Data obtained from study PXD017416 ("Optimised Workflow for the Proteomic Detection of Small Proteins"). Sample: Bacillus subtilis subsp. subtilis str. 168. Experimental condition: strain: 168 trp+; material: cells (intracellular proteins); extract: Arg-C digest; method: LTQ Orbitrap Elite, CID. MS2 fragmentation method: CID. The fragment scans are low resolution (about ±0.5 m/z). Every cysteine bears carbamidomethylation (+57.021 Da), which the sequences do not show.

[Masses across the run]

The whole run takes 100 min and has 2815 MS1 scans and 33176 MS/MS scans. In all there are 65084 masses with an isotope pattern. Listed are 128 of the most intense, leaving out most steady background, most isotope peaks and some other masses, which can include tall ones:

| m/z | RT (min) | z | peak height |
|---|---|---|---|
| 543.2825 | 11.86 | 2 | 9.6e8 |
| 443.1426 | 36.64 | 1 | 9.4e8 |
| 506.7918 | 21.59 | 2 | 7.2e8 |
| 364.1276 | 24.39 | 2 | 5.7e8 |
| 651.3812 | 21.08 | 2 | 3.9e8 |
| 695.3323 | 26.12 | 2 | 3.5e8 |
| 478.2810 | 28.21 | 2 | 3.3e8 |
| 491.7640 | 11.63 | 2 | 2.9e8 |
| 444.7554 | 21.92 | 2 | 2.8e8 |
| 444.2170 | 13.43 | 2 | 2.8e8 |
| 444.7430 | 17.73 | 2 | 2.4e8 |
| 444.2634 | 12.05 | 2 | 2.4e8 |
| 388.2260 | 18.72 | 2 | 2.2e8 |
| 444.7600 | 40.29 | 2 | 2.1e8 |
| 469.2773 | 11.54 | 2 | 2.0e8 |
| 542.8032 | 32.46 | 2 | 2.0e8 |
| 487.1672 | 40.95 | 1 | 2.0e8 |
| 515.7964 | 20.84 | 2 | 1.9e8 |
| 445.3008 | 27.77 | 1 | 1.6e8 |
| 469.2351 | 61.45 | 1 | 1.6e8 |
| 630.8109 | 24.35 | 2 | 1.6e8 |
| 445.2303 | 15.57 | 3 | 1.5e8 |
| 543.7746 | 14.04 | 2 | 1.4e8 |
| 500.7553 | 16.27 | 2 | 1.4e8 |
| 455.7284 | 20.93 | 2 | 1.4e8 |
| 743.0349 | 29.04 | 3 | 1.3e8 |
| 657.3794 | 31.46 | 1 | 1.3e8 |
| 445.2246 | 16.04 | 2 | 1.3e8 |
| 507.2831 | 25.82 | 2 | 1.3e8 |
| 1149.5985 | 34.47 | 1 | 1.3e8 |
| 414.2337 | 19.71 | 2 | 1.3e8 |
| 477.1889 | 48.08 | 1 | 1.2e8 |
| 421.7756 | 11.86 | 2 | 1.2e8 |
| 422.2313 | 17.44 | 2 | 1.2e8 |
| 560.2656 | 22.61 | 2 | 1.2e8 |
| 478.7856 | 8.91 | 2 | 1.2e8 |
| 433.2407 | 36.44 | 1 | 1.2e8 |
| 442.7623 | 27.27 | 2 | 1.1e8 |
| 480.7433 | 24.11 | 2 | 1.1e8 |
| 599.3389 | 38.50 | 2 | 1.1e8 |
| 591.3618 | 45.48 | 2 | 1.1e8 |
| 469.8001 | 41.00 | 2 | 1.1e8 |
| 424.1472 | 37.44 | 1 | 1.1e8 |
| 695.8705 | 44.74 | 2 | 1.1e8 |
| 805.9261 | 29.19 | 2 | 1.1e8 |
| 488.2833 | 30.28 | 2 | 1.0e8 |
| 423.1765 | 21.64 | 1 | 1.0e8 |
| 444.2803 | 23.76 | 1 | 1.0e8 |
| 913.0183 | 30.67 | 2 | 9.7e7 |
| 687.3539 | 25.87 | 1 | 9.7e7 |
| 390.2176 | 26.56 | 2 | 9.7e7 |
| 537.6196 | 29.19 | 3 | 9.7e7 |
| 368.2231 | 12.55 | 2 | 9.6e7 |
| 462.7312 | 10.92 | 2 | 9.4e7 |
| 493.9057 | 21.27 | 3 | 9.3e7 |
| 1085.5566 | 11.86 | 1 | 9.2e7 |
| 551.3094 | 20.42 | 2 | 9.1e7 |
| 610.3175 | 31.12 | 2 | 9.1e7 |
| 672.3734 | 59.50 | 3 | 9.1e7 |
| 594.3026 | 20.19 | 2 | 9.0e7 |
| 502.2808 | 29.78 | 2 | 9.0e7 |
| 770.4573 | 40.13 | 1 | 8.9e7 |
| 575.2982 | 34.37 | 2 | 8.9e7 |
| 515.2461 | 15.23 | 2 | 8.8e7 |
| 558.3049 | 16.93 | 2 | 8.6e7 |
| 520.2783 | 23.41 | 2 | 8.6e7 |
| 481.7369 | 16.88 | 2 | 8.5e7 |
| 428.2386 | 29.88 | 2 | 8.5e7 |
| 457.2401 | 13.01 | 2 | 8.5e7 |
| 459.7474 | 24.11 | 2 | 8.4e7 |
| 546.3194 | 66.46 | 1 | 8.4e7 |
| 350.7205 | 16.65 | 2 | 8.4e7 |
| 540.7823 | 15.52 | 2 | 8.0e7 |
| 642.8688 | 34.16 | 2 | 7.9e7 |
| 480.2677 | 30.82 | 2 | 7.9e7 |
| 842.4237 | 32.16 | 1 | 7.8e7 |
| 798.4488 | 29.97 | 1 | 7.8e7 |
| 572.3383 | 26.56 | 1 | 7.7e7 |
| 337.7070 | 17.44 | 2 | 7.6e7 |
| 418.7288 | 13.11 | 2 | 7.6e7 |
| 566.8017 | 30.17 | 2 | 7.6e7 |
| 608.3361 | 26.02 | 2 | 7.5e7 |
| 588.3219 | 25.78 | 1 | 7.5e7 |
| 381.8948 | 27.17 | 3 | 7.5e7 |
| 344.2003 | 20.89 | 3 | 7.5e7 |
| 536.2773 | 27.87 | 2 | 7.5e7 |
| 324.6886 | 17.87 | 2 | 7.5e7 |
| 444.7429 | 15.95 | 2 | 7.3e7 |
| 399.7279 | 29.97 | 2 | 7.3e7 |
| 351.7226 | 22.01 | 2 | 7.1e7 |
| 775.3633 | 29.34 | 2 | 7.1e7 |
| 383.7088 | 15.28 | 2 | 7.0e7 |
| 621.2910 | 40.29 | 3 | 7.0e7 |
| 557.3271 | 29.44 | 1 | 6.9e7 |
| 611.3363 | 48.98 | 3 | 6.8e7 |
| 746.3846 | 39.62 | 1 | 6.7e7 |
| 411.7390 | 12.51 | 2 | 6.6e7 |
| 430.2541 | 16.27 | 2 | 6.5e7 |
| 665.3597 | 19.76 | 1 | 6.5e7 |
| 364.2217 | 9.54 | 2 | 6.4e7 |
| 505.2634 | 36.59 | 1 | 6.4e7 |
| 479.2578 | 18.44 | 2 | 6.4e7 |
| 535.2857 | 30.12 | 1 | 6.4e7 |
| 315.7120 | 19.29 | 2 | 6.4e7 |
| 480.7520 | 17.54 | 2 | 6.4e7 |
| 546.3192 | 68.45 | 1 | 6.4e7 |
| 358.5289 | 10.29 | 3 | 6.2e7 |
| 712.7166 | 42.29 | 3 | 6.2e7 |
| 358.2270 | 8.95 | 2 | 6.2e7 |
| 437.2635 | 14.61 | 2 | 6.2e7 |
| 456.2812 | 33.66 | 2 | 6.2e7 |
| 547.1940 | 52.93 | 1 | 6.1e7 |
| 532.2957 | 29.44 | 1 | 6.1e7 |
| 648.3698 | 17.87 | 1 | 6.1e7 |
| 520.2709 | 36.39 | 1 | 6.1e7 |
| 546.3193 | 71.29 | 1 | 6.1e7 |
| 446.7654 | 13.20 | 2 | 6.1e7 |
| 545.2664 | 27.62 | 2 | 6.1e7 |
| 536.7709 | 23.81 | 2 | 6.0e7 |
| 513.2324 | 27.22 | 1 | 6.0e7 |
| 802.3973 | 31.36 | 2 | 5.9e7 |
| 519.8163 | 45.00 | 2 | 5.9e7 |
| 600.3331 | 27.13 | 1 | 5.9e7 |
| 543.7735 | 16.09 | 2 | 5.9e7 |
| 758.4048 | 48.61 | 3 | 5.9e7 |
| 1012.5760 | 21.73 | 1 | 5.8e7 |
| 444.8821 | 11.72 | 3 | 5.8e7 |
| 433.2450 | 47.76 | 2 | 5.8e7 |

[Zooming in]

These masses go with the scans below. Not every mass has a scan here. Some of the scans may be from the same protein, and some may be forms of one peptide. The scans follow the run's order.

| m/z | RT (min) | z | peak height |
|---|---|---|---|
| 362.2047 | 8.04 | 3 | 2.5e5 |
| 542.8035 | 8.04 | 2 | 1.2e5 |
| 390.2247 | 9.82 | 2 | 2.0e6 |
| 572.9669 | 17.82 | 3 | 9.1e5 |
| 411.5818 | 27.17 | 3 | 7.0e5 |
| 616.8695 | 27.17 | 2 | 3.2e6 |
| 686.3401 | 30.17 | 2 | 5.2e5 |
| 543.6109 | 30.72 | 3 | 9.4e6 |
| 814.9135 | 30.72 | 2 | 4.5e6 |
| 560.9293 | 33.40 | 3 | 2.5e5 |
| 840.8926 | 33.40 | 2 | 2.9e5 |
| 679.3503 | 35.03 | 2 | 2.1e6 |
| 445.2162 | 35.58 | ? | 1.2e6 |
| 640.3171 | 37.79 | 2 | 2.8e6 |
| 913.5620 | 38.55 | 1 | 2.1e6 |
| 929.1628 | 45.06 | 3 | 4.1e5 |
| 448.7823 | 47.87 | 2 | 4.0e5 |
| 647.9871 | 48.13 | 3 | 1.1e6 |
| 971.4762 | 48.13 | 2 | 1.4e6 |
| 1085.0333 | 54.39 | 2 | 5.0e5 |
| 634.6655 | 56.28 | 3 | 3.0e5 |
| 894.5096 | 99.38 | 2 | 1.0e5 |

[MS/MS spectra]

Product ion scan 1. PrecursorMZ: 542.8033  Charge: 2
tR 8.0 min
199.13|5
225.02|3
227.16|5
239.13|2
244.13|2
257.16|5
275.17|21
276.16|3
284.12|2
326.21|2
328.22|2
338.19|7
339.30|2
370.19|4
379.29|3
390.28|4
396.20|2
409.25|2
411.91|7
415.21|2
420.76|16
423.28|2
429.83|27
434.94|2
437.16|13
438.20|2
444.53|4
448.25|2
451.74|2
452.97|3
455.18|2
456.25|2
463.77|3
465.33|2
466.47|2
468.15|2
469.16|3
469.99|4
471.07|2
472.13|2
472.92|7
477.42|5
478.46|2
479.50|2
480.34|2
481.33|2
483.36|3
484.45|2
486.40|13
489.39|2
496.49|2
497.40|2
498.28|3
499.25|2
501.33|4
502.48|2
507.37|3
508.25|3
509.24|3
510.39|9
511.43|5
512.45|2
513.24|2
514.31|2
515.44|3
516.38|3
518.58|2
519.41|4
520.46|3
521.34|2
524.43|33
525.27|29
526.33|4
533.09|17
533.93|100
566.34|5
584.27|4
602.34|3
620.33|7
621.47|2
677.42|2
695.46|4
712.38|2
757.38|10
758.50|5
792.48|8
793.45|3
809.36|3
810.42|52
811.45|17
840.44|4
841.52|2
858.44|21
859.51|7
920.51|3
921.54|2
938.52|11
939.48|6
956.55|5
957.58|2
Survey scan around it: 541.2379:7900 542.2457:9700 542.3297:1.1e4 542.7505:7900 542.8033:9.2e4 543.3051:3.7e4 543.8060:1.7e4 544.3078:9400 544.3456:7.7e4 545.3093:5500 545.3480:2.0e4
Putative IDs:
- ILTHTEDKK (99%)
From: ATP-dependent Clp protease proteolytic subunit (clpP, P80244)
Fragment matches:
ion	m/z
precursor-H2O++	533.93
b7	810.42
y7++	429.83
y2	275.17
y7	858.44
b7 isotope	811.45
y7-H2O++	420.76
y8++	486.40
b8	938.52
y6	757.38
b7-H2O	792.48
y5	620.33
y7 isotope	859.51
b8 isotope	939.48
y2-H2O	257.16
b2	227.16
y6 isotope	758.50
b5	566.34
a2	199.13
y4-H2O	501.33
y3	390.28
b6	695.46
y7-H2O	840.44
b8-H2O	920.51
y5-H2O	602.34
b7-H2O isotope	793.45
b4	465.33
y5 isotope	621.47
y7-H2O isotope	841.52
y4-H2O isotope	502.48

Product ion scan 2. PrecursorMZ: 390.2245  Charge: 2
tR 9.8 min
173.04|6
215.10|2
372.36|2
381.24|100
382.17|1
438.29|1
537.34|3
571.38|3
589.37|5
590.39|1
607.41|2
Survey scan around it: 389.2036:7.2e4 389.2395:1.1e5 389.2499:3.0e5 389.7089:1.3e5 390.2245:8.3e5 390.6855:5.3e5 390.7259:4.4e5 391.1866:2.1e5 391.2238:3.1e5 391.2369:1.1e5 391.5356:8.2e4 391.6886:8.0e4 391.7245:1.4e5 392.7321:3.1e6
Putative IDs:
- EIVKHPG (99%)
From: ADP-ribose pyrophosphatase (nudF, P54570)
Fragment matches:
ion	m/z
precursor-H2O++	381.24
y2	173.04
b5-H2O	589.37
y5	537.34
b5	607.41

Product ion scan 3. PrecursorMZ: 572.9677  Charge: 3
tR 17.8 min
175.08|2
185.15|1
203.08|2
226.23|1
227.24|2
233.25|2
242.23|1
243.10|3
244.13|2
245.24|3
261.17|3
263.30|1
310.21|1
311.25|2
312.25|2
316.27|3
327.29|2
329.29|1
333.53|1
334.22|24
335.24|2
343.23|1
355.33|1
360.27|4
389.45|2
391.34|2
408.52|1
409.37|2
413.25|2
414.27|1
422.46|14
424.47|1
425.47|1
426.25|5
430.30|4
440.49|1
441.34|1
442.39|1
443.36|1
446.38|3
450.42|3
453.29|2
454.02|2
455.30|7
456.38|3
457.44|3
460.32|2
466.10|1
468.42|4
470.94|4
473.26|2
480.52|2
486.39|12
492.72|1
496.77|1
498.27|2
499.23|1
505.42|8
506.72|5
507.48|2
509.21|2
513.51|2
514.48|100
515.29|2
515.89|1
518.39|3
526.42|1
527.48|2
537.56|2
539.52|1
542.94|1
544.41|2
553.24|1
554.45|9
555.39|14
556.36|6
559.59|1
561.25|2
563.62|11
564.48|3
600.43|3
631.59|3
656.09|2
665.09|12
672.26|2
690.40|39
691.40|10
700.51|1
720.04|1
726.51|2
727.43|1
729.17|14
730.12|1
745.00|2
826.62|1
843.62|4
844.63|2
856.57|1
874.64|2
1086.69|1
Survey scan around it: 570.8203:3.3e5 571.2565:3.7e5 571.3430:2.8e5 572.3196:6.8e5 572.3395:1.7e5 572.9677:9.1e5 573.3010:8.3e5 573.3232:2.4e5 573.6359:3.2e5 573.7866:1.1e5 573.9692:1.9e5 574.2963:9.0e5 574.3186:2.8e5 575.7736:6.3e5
Putative IDs:
- FIKEGDPSPDGKGTIR (99%)
From: Proline--tRNA ligase (proS, O31755)
Fragment matches:
ion	m/z
y10++	514.48
b6	690.40
y8++	422.46
y14++	729.17
y13++ or b13++	665.09
b9++	486.39
b11-H2O++ or y11-NH3++	563.62
b6 isotope	691.40
y10-H2O++	505.42
y8	843.62
y6++	316.27
y6	631.59
y4	446.38
b2	261.17
y12++	600.43
b4	518.39
b8	874.64
y8 isotope	844.63

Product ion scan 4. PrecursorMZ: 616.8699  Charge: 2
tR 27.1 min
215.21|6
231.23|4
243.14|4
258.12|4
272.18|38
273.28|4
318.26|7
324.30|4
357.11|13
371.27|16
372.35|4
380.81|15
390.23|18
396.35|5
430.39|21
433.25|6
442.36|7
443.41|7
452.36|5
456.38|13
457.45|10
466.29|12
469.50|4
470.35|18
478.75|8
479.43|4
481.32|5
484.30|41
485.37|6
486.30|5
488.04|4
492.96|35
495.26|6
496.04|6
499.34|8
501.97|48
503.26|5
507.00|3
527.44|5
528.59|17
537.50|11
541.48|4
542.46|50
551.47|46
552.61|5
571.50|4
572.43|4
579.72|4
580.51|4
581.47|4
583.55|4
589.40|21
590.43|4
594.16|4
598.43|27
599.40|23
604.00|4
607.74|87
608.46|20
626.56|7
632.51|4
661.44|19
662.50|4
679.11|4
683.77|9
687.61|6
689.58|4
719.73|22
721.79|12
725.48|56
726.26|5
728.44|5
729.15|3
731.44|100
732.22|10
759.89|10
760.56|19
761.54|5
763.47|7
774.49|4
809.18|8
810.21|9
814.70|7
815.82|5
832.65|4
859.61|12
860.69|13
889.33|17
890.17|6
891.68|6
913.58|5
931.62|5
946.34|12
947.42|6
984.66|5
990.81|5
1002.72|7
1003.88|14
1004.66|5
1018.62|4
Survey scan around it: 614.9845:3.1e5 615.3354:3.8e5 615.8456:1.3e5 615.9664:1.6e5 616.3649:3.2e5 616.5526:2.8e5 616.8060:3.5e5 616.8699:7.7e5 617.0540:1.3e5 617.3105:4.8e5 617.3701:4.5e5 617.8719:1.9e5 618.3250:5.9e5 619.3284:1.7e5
Putative IDs:
- EIVKHPGAVAVL (99%)
From: ADP-ribose pyrophosphatase (nudF, P54570)
Fragment matches:
ion	m/z
precursor-H2O++	607.74
b10++	501.97
b11++	551.47
b5-H2O	589.40
b4	470.35
b9++	466.29
y8	763.47
b10	1002.72
a4	442.36
a2	215.21
y9	891.68
b9	931.62
b9-H2O	913.58
b4-H2O	452.36
b10-H2O	984.66
b3-H2O	324.30
b2	243.14
y2	231.23

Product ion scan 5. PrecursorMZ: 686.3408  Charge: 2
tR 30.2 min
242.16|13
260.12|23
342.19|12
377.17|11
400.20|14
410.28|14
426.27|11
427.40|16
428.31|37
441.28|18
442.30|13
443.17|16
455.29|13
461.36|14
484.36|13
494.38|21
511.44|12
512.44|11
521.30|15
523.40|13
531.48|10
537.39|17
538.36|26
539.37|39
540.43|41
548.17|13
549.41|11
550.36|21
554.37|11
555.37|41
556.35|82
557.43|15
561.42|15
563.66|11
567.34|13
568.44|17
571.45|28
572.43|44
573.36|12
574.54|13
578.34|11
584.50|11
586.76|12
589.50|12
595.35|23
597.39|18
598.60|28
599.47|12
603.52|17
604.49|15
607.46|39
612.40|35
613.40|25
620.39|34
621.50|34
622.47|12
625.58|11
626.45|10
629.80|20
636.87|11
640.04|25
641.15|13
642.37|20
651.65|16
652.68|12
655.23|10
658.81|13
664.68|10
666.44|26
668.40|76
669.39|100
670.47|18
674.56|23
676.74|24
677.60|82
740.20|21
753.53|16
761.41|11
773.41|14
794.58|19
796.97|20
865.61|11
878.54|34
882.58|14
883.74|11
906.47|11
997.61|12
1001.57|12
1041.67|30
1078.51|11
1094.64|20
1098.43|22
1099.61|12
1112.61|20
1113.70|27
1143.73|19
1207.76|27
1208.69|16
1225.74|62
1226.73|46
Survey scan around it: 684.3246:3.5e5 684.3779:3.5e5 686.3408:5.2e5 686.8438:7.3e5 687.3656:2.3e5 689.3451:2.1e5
Putative IDs:
- EVYDAKTAYAIQ (99%)
From: ADP-ribose pyrophosphatase (nudF, P54570)
Fragment matches:
ion	m/z
precursor-H2O++	677.60
b11	1225.74
b11 isotope	1226.73
y10++	572.43
b8	878.54
b9	1041.67
b11-H2O	1207.76
y6	666.44
y2	260.12
a5	550.36
y4	494.38
b10	1112.61
b10-H2O	1094.64
y10	1143.73
y7	794.58
y2-H2O	242.16
b5	578.34
y8	865.61

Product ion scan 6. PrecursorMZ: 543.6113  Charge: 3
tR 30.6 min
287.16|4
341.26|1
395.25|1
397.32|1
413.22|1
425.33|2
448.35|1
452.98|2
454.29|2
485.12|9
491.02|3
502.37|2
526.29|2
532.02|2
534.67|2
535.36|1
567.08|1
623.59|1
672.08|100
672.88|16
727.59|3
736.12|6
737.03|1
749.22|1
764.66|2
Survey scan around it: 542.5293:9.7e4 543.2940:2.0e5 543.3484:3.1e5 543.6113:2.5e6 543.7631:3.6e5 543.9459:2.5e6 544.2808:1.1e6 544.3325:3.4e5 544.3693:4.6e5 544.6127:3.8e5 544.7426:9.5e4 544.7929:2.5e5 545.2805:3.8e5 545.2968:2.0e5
Putative IDs:
- TGQPLEVIERDTDR (99%)
From: ATP-dependent Clp protease proteolytic subunit (clpP, P80244)
Fragment matches:
ion	m/z
y11++	672.08
y12-H2O+++	485.12
y12++	736.12
b3	287.16
y12+++	491.02
y13++	764.66

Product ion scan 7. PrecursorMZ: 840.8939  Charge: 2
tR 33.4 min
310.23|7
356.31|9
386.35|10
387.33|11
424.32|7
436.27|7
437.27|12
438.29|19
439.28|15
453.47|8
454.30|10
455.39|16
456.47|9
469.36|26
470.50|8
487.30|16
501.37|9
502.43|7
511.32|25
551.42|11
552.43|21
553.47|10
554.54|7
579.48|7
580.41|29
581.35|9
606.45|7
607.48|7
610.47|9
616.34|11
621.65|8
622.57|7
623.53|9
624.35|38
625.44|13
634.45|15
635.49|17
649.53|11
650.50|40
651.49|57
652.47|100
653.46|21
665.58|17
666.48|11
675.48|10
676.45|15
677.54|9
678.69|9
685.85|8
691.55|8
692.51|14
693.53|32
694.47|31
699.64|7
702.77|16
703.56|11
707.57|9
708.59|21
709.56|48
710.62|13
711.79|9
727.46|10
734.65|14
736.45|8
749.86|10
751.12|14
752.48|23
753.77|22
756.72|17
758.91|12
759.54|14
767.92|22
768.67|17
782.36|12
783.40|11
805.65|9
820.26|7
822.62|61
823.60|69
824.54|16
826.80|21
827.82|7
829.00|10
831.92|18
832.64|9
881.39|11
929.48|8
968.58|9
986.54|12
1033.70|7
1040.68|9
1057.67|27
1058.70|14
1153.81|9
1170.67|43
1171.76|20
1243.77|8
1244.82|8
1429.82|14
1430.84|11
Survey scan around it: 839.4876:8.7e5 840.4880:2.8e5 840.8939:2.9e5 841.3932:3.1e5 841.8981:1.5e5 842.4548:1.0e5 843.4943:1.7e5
Putative IDs:
- HNGEWKFSAIGSGYQ (99%)
From: General stress protein 16U (yceD, P80875)
Fragment matches:
ion	m/z
b10	1170.67
y6 or b5	624.35
y10	1057.67
y5	511.32
b6	752.48
b10 isotope	1171.76
b4	438.29
precursor-H2O++	831.92
y10 isotope	1058.70
y13	1429.82
b8	986.54
y8	782.36
y4-NH3	437.27
y13 isotope	1430.84
y4	454.30
b8-H2O	968.58
y11	1243.77
y11 isotope	1244.82
y9	929.48
y4-H2O	436.27
y2	310.23

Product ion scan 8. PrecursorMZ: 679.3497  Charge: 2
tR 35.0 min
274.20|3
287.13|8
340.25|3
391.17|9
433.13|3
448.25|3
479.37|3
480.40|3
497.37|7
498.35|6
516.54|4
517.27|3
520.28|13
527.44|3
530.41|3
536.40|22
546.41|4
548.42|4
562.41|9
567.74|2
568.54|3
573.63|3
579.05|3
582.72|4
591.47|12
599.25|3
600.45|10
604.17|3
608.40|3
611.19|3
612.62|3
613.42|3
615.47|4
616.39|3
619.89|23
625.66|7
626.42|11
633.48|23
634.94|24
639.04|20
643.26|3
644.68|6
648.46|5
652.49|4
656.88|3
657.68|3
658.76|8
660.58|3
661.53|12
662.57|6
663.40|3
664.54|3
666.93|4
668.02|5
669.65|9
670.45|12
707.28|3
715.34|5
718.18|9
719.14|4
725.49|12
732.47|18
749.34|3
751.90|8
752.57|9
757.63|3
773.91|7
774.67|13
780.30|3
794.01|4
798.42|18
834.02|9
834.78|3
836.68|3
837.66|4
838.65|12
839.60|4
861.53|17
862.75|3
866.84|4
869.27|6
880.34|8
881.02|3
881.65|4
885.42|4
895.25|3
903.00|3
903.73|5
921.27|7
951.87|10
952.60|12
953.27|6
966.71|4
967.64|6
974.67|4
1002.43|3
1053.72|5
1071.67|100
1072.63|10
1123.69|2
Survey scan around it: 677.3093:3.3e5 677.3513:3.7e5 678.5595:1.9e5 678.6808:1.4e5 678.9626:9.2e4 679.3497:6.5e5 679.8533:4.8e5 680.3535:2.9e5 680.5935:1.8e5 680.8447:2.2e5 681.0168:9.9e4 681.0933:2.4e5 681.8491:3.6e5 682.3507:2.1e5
Compared with scan 6, this peptide measures about 271.13 Da lighter. Recurring here: that scan's b3. Shifted by that mass, divided by the ion's charge: scan 6's y11++ to 536.40 (y9++ here), y12++ to 600.45 (y10++ here).
Putative IDs:
- TGQPLEVIERDT (99%)
From: ATP-dependent Clp protease proteolytic subunit (clpP, P80244)
Fragment matches:
ion	m/z
y9	1071.67
b11++ or y11-H2O++	619.89
y5	633.48
y9++	536.40
y6	732.47
y7	861.53
y4	520.28
b7	725.49
precursor-H2O++	670.45
b8	838.65
b6	626.42
y9 isotope	1072.63
y10++	600.45
b10++	562.41
y3	391.17
b3	287.13
b5	497.37
b9	967.64
y9-H2O	1053.72
y8	974.67
b8 isotope	839.60
b5-H2O	479.37
b6-H2O	608.40
b10	1123.69

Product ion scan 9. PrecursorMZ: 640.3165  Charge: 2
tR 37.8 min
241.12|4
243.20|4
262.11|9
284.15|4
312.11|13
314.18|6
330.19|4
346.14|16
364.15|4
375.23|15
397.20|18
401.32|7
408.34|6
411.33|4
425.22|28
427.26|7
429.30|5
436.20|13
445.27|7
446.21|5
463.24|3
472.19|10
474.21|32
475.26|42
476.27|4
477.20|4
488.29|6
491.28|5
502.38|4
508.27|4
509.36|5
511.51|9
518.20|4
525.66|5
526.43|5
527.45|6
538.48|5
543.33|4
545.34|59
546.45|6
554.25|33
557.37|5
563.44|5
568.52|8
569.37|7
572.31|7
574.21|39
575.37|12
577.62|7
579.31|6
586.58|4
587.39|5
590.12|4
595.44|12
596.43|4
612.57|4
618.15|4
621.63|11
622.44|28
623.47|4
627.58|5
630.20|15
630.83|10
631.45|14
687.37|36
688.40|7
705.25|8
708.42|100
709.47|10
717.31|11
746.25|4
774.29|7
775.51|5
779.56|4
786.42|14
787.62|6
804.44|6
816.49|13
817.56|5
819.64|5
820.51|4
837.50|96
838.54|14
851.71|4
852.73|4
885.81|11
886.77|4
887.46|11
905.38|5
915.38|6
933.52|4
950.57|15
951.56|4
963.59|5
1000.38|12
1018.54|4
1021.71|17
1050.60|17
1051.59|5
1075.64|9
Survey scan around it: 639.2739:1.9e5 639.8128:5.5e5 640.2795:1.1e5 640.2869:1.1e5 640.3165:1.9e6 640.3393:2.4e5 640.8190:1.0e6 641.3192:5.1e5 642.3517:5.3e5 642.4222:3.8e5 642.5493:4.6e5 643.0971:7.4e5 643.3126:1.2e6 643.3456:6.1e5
Putative IDs:
- EEALEYGLIDK (90%)
From: ATP-dependent Clp protease proteolytic subunit (clpP, P80244)
Fragment matches:
ion	m/z
y6	708.42
y7	837.50
y5	545.34
b5-H2O	554.25
b4-H2O	425.22
y9	1021.71
y3	375.23
y8	950.57
y7 isotope	838.54
b3-H2O	312.11
b6-H2O	717.31
b8-H2O	887.46
y6 isotope	709.47
y9++	511.51
y2	262.11
b7-H2O	774.29
b5	572.31
y5 isotope	546.45
y4	488.29
y5-H2O	527.45
b8	905.38
y8 isotope	951.56
b2-H2O	241.12
y8-NH3	933.52
b3	330.19
b9	1018.54

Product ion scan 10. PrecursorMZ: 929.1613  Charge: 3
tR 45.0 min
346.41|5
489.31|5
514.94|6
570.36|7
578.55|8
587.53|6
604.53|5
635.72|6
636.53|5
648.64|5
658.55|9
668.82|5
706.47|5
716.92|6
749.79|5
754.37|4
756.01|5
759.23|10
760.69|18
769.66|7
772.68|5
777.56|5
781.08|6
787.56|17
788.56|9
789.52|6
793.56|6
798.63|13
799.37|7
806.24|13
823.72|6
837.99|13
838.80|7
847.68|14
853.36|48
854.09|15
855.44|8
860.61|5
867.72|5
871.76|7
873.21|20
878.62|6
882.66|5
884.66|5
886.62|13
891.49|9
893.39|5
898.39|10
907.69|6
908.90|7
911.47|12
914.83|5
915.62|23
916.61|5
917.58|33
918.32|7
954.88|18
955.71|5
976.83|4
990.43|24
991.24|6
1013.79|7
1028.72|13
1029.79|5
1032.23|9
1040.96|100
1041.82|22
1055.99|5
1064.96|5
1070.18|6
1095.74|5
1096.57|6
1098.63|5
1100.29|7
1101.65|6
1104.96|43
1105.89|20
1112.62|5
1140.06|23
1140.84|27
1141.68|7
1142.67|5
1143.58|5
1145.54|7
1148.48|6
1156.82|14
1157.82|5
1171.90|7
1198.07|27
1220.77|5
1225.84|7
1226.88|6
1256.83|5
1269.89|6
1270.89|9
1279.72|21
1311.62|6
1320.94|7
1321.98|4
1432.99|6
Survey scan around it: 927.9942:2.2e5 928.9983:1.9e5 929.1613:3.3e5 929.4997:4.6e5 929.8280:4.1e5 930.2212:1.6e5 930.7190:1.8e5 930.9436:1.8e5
Relative to scan 5, this peptide measures about 1413.80 Da heavier. Shared peaks include that scan's b8, b10 and b11.
Putative IDs:
- EVYDAKTAYAIQYLQLKEALQAQK (99%)
From: ADP-ribose pyrophosphatase (nudF, P54570)
Fragment matches:
ion	m/z
y18++	1040.96
y22+++	853.36
y19++	1104.96
y21++	1198.07
y17++	990.43
y8	915.62
y20++	1140.06
y15++	873.21
y20+++	760.69
y16++	954.88
y7	787.56
y10	1156.82
y23+++	886.62
y9	1028.72
b13++	759.23
y7 isotope	788.56
y6	658.55
b11	1225.84
b19++	1100.29
y11	1269.89
b11 isotope	1226.88
y5	587.53
y13++	781.08
y12	1432.99
b8	878.62
y3	346.41
b4-H2O	489.31
b10	1112.62
y10 isotope	1157.82
y9 isotope	1029.79
b21++	1220.77
y8 isotope	916.61
b6	706.47

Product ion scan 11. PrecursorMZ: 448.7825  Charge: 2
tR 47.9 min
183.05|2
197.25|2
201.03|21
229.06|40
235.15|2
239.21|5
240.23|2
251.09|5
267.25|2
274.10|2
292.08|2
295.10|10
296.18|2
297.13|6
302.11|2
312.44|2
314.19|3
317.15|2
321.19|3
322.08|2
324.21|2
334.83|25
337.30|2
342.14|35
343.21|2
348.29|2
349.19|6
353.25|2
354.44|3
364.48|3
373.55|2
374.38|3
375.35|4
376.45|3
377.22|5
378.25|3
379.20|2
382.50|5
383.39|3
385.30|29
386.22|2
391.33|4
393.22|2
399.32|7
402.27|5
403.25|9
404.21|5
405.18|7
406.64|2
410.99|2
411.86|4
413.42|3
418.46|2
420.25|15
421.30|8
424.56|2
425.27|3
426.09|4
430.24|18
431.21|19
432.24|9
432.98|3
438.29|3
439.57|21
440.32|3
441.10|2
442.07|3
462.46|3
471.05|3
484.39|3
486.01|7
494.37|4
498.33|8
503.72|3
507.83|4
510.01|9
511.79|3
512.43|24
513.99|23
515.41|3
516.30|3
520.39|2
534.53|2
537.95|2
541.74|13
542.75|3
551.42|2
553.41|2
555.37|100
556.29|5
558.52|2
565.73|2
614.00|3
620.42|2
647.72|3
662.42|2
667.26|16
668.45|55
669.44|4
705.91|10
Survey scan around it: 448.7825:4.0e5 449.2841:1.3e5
Putative IDs:
- DLIGLPIR (98%)
From: Proline--tRNA ligase (proS, O31755)
Fragment matches:
ion	m/z
y5	555.37
y6	668.45
b2	229.06
b3	342.14
y3	385.30
y6++	334.83
b5	512.43
a2	201.03
y4	498.33
b4	399.32
y5 isotope	556.29
y6 isotope	669.44
a3	314.19
b3-H2O	324.21
y3 isotope	386.22

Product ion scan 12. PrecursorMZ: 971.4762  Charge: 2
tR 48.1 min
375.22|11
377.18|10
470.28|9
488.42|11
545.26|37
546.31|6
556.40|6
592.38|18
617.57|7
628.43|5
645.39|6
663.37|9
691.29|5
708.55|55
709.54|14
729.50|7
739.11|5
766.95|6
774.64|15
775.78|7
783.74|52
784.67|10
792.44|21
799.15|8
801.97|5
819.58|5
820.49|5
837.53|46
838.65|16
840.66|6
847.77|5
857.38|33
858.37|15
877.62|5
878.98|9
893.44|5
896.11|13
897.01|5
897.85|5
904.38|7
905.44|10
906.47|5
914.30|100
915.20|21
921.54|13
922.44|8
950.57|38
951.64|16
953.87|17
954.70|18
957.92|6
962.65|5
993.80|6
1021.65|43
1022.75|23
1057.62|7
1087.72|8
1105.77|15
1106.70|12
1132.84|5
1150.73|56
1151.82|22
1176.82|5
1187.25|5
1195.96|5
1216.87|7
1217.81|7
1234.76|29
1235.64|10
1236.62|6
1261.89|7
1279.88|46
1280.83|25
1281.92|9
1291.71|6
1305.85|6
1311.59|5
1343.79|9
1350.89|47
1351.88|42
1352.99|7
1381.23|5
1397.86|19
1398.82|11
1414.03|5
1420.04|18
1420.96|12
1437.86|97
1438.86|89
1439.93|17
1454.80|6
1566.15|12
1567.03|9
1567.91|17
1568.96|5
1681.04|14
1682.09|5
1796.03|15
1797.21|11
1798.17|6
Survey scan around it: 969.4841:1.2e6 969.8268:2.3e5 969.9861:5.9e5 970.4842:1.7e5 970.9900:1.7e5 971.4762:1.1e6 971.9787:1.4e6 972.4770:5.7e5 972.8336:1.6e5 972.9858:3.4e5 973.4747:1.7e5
Against scan 9, this peptide measures about 662.32 Da heavier. Shared peaks include scan 9's y3, y4, y5, y6, y7, y8 and y9. Moved by the same mass: that scan's b5 to 1234.76 (b11 here), b8 to 1567.91 (b14 here), b9 to 1681.04 (b15 here).
Putative IDs:
- DNFKSAEEALEYGLIDK (99%)
From: ATP-dependent Clp protease proteolytic subunit (clpP, P80244)
Fragment matches:
ion	m/z
y16++	914.30
y13	1437.86
y13 isotope	1438.86
y10	1150.73
y6	708.55
y14++	783.74
y12	1350.89
y11	1279.88
y7	837.53
y9	1021.65
y12 isotope	1351.88
y8	950.57
y5	545.26
y15++	857.38
b11	1234.76
y11 isotope	1280.83
y9 isotope	1022.75
y10 isotope	1151.82
b7	792.44
b12	1397.86
b5	592.38
b14	1567.91
y7 isotope	838.65
y8 isotope	951.64
b10	1105.77
b16	1796.03
y14-H2O++ or b7-H2O	774.64
b15	1681.04
y6 isotope	709.54
b8	921.54
b10 isotope	1106.70
b12 isotope	1398.82
b16 isotope	1797.21
y4	488.42
y3	375.22
b11 isotope	1235.64
b3	377.18
b6	663.37
b8 isotope	922.44
b10-H2O	1087.72
y11-H2O	1261.89
b13	1454.80
b6-H2O	645.39
y5 isotope	546.31
y7-NH3	820.49
y10-H2O	1132.84
y7-H2O	819.58
b15 isotope	1682.09
b14 isotope	1568.96
precursor-H2O++	962.65

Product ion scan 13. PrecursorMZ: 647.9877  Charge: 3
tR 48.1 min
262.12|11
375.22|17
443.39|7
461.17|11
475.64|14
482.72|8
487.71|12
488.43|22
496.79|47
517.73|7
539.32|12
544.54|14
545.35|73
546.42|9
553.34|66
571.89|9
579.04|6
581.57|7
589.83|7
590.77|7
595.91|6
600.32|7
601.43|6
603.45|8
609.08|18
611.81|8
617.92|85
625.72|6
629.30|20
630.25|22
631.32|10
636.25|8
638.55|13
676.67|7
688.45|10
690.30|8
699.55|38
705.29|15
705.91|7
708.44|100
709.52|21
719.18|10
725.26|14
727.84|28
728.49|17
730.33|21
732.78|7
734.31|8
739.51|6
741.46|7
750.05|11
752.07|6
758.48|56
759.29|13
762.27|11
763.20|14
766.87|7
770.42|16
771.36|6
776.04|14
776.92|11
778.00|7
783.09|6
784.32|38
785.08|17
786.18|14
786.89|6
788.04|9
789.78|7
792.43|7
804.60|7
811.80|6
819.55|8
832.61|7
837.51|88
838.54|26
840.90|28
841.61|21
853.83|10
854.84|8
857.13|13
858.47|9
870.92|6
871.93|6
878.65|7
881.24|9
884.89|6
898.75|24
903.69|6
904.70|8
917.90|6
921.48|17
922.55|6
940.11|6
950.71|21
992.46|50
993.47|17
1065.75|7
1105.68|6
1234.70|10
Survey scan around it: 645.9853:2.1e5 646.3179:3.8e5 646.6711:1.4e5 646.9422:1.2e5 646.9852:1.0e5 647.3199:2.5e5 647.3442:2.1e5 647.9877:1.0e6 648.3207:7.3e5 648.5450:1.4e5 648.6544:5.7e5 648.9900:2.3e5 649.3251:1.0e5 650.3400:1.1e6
Same neutral mass as scan 12, in a different charge state and at about the same time. The peaks in common include scan 12's b11, y3, y4, y5, y6, y7, y8 and y15++.
Putative IDs:
- DNFKSAEEALEYGLIDK (99%)
From: ATP-dependent Clp protease proteolytic subunit (clpP, P80244)
Fragment matches:
ion	m/z
y6	708.44
y7	837.51
b11++	617.92
y5	545.35
b10++	553.34
b9	992.46
b9++	496.79
b12++	699.55
b14++	784.32
b13++	727.84
b15++	840.90
y7 isotope	838.54
b16++	898.75
y4	488.43
y8	950.71
y6 isotope	709.52
b9 isotope	993.47
b8	921.48
y3	375.22
b10-H2O++	544.54
y15++	857.13
y2	262.12
b8++	461.17
b11	1234.70
y5 isotope	546.42
b7	792.43
b8 isotope	922.55
b10	1105.68

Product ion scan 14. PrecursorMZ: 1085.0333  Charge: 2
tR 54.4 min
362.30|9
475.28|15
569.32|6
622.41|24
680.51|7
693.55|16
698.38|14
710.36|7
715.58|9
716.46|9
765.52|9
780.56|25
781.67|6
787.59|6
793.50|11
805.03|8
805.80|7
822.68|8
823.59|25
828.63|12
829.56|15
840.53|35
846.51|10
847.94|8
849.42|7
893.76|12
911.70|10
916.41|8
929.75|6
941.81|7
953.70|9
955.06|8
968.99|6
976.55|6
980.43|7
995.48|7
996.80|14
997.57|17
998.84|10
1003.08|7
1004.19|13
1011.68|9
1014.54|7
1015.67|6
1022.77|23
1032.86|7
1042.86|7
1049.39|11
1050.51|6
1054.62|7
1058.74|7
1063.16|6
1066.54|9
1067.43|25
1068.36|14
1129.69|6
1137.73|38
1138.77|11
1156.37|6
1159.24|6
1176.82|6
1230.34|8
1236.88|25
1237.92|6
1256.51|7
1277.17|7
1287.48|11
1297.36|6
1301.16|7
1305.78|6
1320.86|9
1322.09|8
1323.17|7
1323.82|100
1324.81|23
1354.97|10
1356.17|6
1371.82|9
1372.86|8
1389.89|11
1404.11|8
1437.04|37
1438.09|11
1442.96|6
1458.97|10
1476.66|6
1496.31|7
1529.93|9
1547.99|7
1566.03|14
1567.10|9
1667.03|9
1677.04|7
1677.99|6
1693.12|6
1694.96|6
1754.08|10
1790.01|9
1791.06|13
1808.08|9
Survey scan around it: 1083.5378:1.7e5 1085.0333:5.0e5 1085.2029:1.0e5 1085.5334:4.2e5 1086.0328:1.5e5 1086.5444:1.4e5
Putative IDs:
- QTGESTEISVDELSAFISKQ (99%)
From: Proline--tRNA ligase (proS, O31755)
Fragment matches:
ion	m/z
y12	1323.82
y10	1137.73
y13	1437.04
y11	1236.88
y7	780.56
y5	622.41
y12 isotope	1324.81
y9	1022.77
y6	693.55
y4 or a5	475.28
b8-NH3	829.56
y14	1566.03
b17-NH3	1791.06
y8	893.76
b8-H2O	828.63
y13 isotope	1438.09
y10 isotope	1138.77
b13	1389.89
b8	846.51
y16	1754.08
b7-H2O	715.58
b13-H2O	1371.82
y3	362.30
y15	1667.03
b15-H2O	1529.93
b17-H2O	1790.01
y14 isotope	1567.10
b17	1808.08
b13-H2O isotope	1372.86
b9-NH3	916.41
b16-H2O	1677.04
b10-H2O	1014.54
b16	1694.96
y11 isotope	1237.92
b11-H2O	1129.69
y7 isotope	781.67
b14	1476.66
y12-H2O	1305.78

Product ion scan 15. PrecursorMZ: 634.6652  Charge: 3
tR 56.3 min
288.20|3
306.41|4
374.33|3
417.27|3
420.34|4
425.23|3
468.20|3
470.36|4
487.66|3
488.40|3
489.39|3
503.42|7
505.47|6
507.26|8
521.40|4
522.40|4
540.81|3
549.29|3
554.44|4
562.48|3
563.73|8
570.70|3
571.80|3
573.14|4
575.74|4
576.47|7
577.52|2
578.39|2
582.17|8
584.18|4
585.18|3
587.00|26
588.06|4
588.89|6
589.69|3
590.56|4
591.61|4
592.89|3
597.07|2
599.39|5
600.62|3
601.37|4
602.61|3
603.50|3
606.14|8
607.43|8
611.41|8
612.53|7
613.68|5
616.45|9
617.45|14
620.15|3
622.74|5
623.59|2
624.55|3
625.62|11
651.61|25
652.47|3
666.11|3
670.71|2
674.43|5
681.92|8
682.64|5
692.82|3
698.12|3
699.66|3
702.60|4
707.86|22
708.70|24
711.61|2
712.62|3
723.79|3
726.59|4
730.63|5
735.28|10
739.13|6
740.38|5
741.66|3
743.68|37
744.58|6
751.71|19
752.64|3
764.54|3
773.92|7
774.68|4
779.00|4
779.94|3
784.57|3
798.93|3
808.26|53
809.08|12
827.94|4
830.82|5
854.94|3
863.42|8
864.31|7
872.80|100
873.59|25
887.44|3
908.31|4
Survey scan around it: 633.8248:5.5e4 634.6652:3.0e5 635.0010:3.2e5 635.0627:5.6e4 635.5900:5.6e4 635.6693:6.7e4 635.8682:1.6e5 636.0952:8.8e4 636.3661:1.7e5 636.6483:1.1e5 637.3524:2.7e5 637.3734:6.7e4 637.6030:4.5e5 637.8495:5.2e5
Putative IDs:
- SAEEALEYGLIDKILTH (99%)
From: ATP-dependent Clp protease proteolytic subunit (clpP, P80244)
Fragment matches:
ion	m/z
y15++	872.80
y14++	808.26
y13++	743.68
y10++	587.00
y11++	651.61
y12++	707.86
y5	611.41
y15-H2O++	863.42
b6	601.37
b3	288.20

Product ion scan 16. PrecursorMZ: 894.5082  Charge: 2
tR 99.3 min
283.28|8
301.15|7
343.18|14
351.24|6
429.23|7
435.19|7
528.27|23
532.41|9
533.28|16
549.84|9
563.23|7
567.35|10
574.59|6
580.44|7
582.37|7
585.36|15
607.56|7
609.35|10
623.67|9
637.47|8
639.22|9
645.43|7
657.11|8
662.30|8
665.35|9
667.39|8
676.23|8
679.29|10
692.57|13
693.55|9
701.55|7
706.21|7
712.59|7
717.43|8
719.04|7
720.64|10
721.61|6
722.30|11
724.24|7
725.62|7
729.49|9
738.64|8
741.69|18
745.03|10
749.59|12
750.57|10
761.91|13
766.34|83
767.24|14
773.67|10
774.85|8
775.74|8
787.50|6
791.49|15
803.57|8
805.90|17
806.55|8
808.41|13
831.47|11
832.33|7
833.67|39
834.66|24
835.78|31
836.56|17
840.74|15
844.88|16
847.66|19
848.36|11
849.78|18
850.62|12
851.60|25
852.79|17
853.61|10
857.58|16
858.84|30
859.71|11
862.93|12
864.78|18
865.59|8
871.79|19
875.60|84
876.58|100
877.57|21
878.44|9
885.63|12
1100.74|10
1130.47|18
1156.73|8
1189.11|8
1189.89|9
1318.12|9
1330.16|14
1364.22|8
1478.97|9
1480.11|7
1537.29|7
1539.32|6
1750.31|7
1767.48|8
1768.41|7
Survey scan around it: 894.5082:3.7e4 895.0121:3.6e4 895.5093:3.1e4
Putative IDs: unassigned

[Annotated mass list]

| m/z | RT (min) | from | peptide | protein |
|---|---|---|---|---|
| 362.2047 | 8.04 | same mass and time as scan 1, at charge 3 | ILTHTEDKK | clpP |
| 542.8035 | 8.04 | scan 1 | ILTHTEDKK | clpP |
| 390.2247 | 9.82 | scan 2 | EIVKHPG | nudF |
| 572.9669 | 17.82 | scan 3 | FIKEGDPSPDGKGTIR | proS |
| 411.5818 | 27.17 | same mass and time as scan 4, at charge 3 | EIVKHPGAVAVL | nudF |
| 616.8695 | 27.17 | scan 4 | EIVKHPGAVAVL | nudF |
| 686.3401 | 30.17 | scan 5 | EVYDAKTAYAIQ | nudF |
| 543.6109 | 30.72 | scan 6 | TGQPLEVIERDTDR | clpP |
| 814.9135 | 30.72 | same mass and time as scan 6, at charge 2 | TGQPLEVIERDTDR | clpP |
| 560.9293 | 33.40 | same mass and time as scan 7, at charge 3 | HNGEWKFSAIGSGYQ | yceD |
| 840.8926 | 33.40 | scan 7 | HNGEWKFSAIGSGYQ | yceD |
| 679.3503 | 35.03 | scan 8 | TGQPLEVIERDT | clpP |
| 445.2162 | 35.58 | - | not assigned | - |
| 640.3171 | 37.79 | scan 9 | EEALEYGLIDK | clpP |
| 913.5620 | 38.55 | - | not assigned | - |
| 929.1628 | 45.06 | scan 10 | EVYDAKTAYAIQYLQLKEALQAQK | nudF |
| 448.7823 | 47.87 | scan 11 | DLIGLPIR | proS |
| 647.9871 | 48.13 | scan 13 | DNFKSAEEALEYGLIDK | clpP |
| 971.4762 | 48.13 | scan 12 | DNFKSAEEALEYGLIDK | clpP |
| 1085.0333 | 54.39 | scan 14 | QTGESTEISVDELSAFISKQ | proS |
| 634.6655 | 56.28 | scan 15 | SAEEALEYGLIDKILTH | clpP |
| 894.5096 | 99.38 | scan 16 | not assigned | - |

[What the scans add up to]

- Scans 1, 6, 8, 9, 12, 13 and 15: 6 peptides of ATP-dependent Clp protease proteolytic subunit (clpP, P80244). These scans cover residues 158-197 of its 197 residues.
- Scans 2, 4, 5 and 10: 4 peptides of ADP-ribose pyrophosphatase (nudF, P54570). These scans cover residues 38-49 and 162-185 of its 185 residues.
- Scans 3, 11 and 14: 3 peptides of Proline--tRNA ligase (proS, O31755). These scans cover residues 386-401, 520-527 and 545-564 of its 564 residues.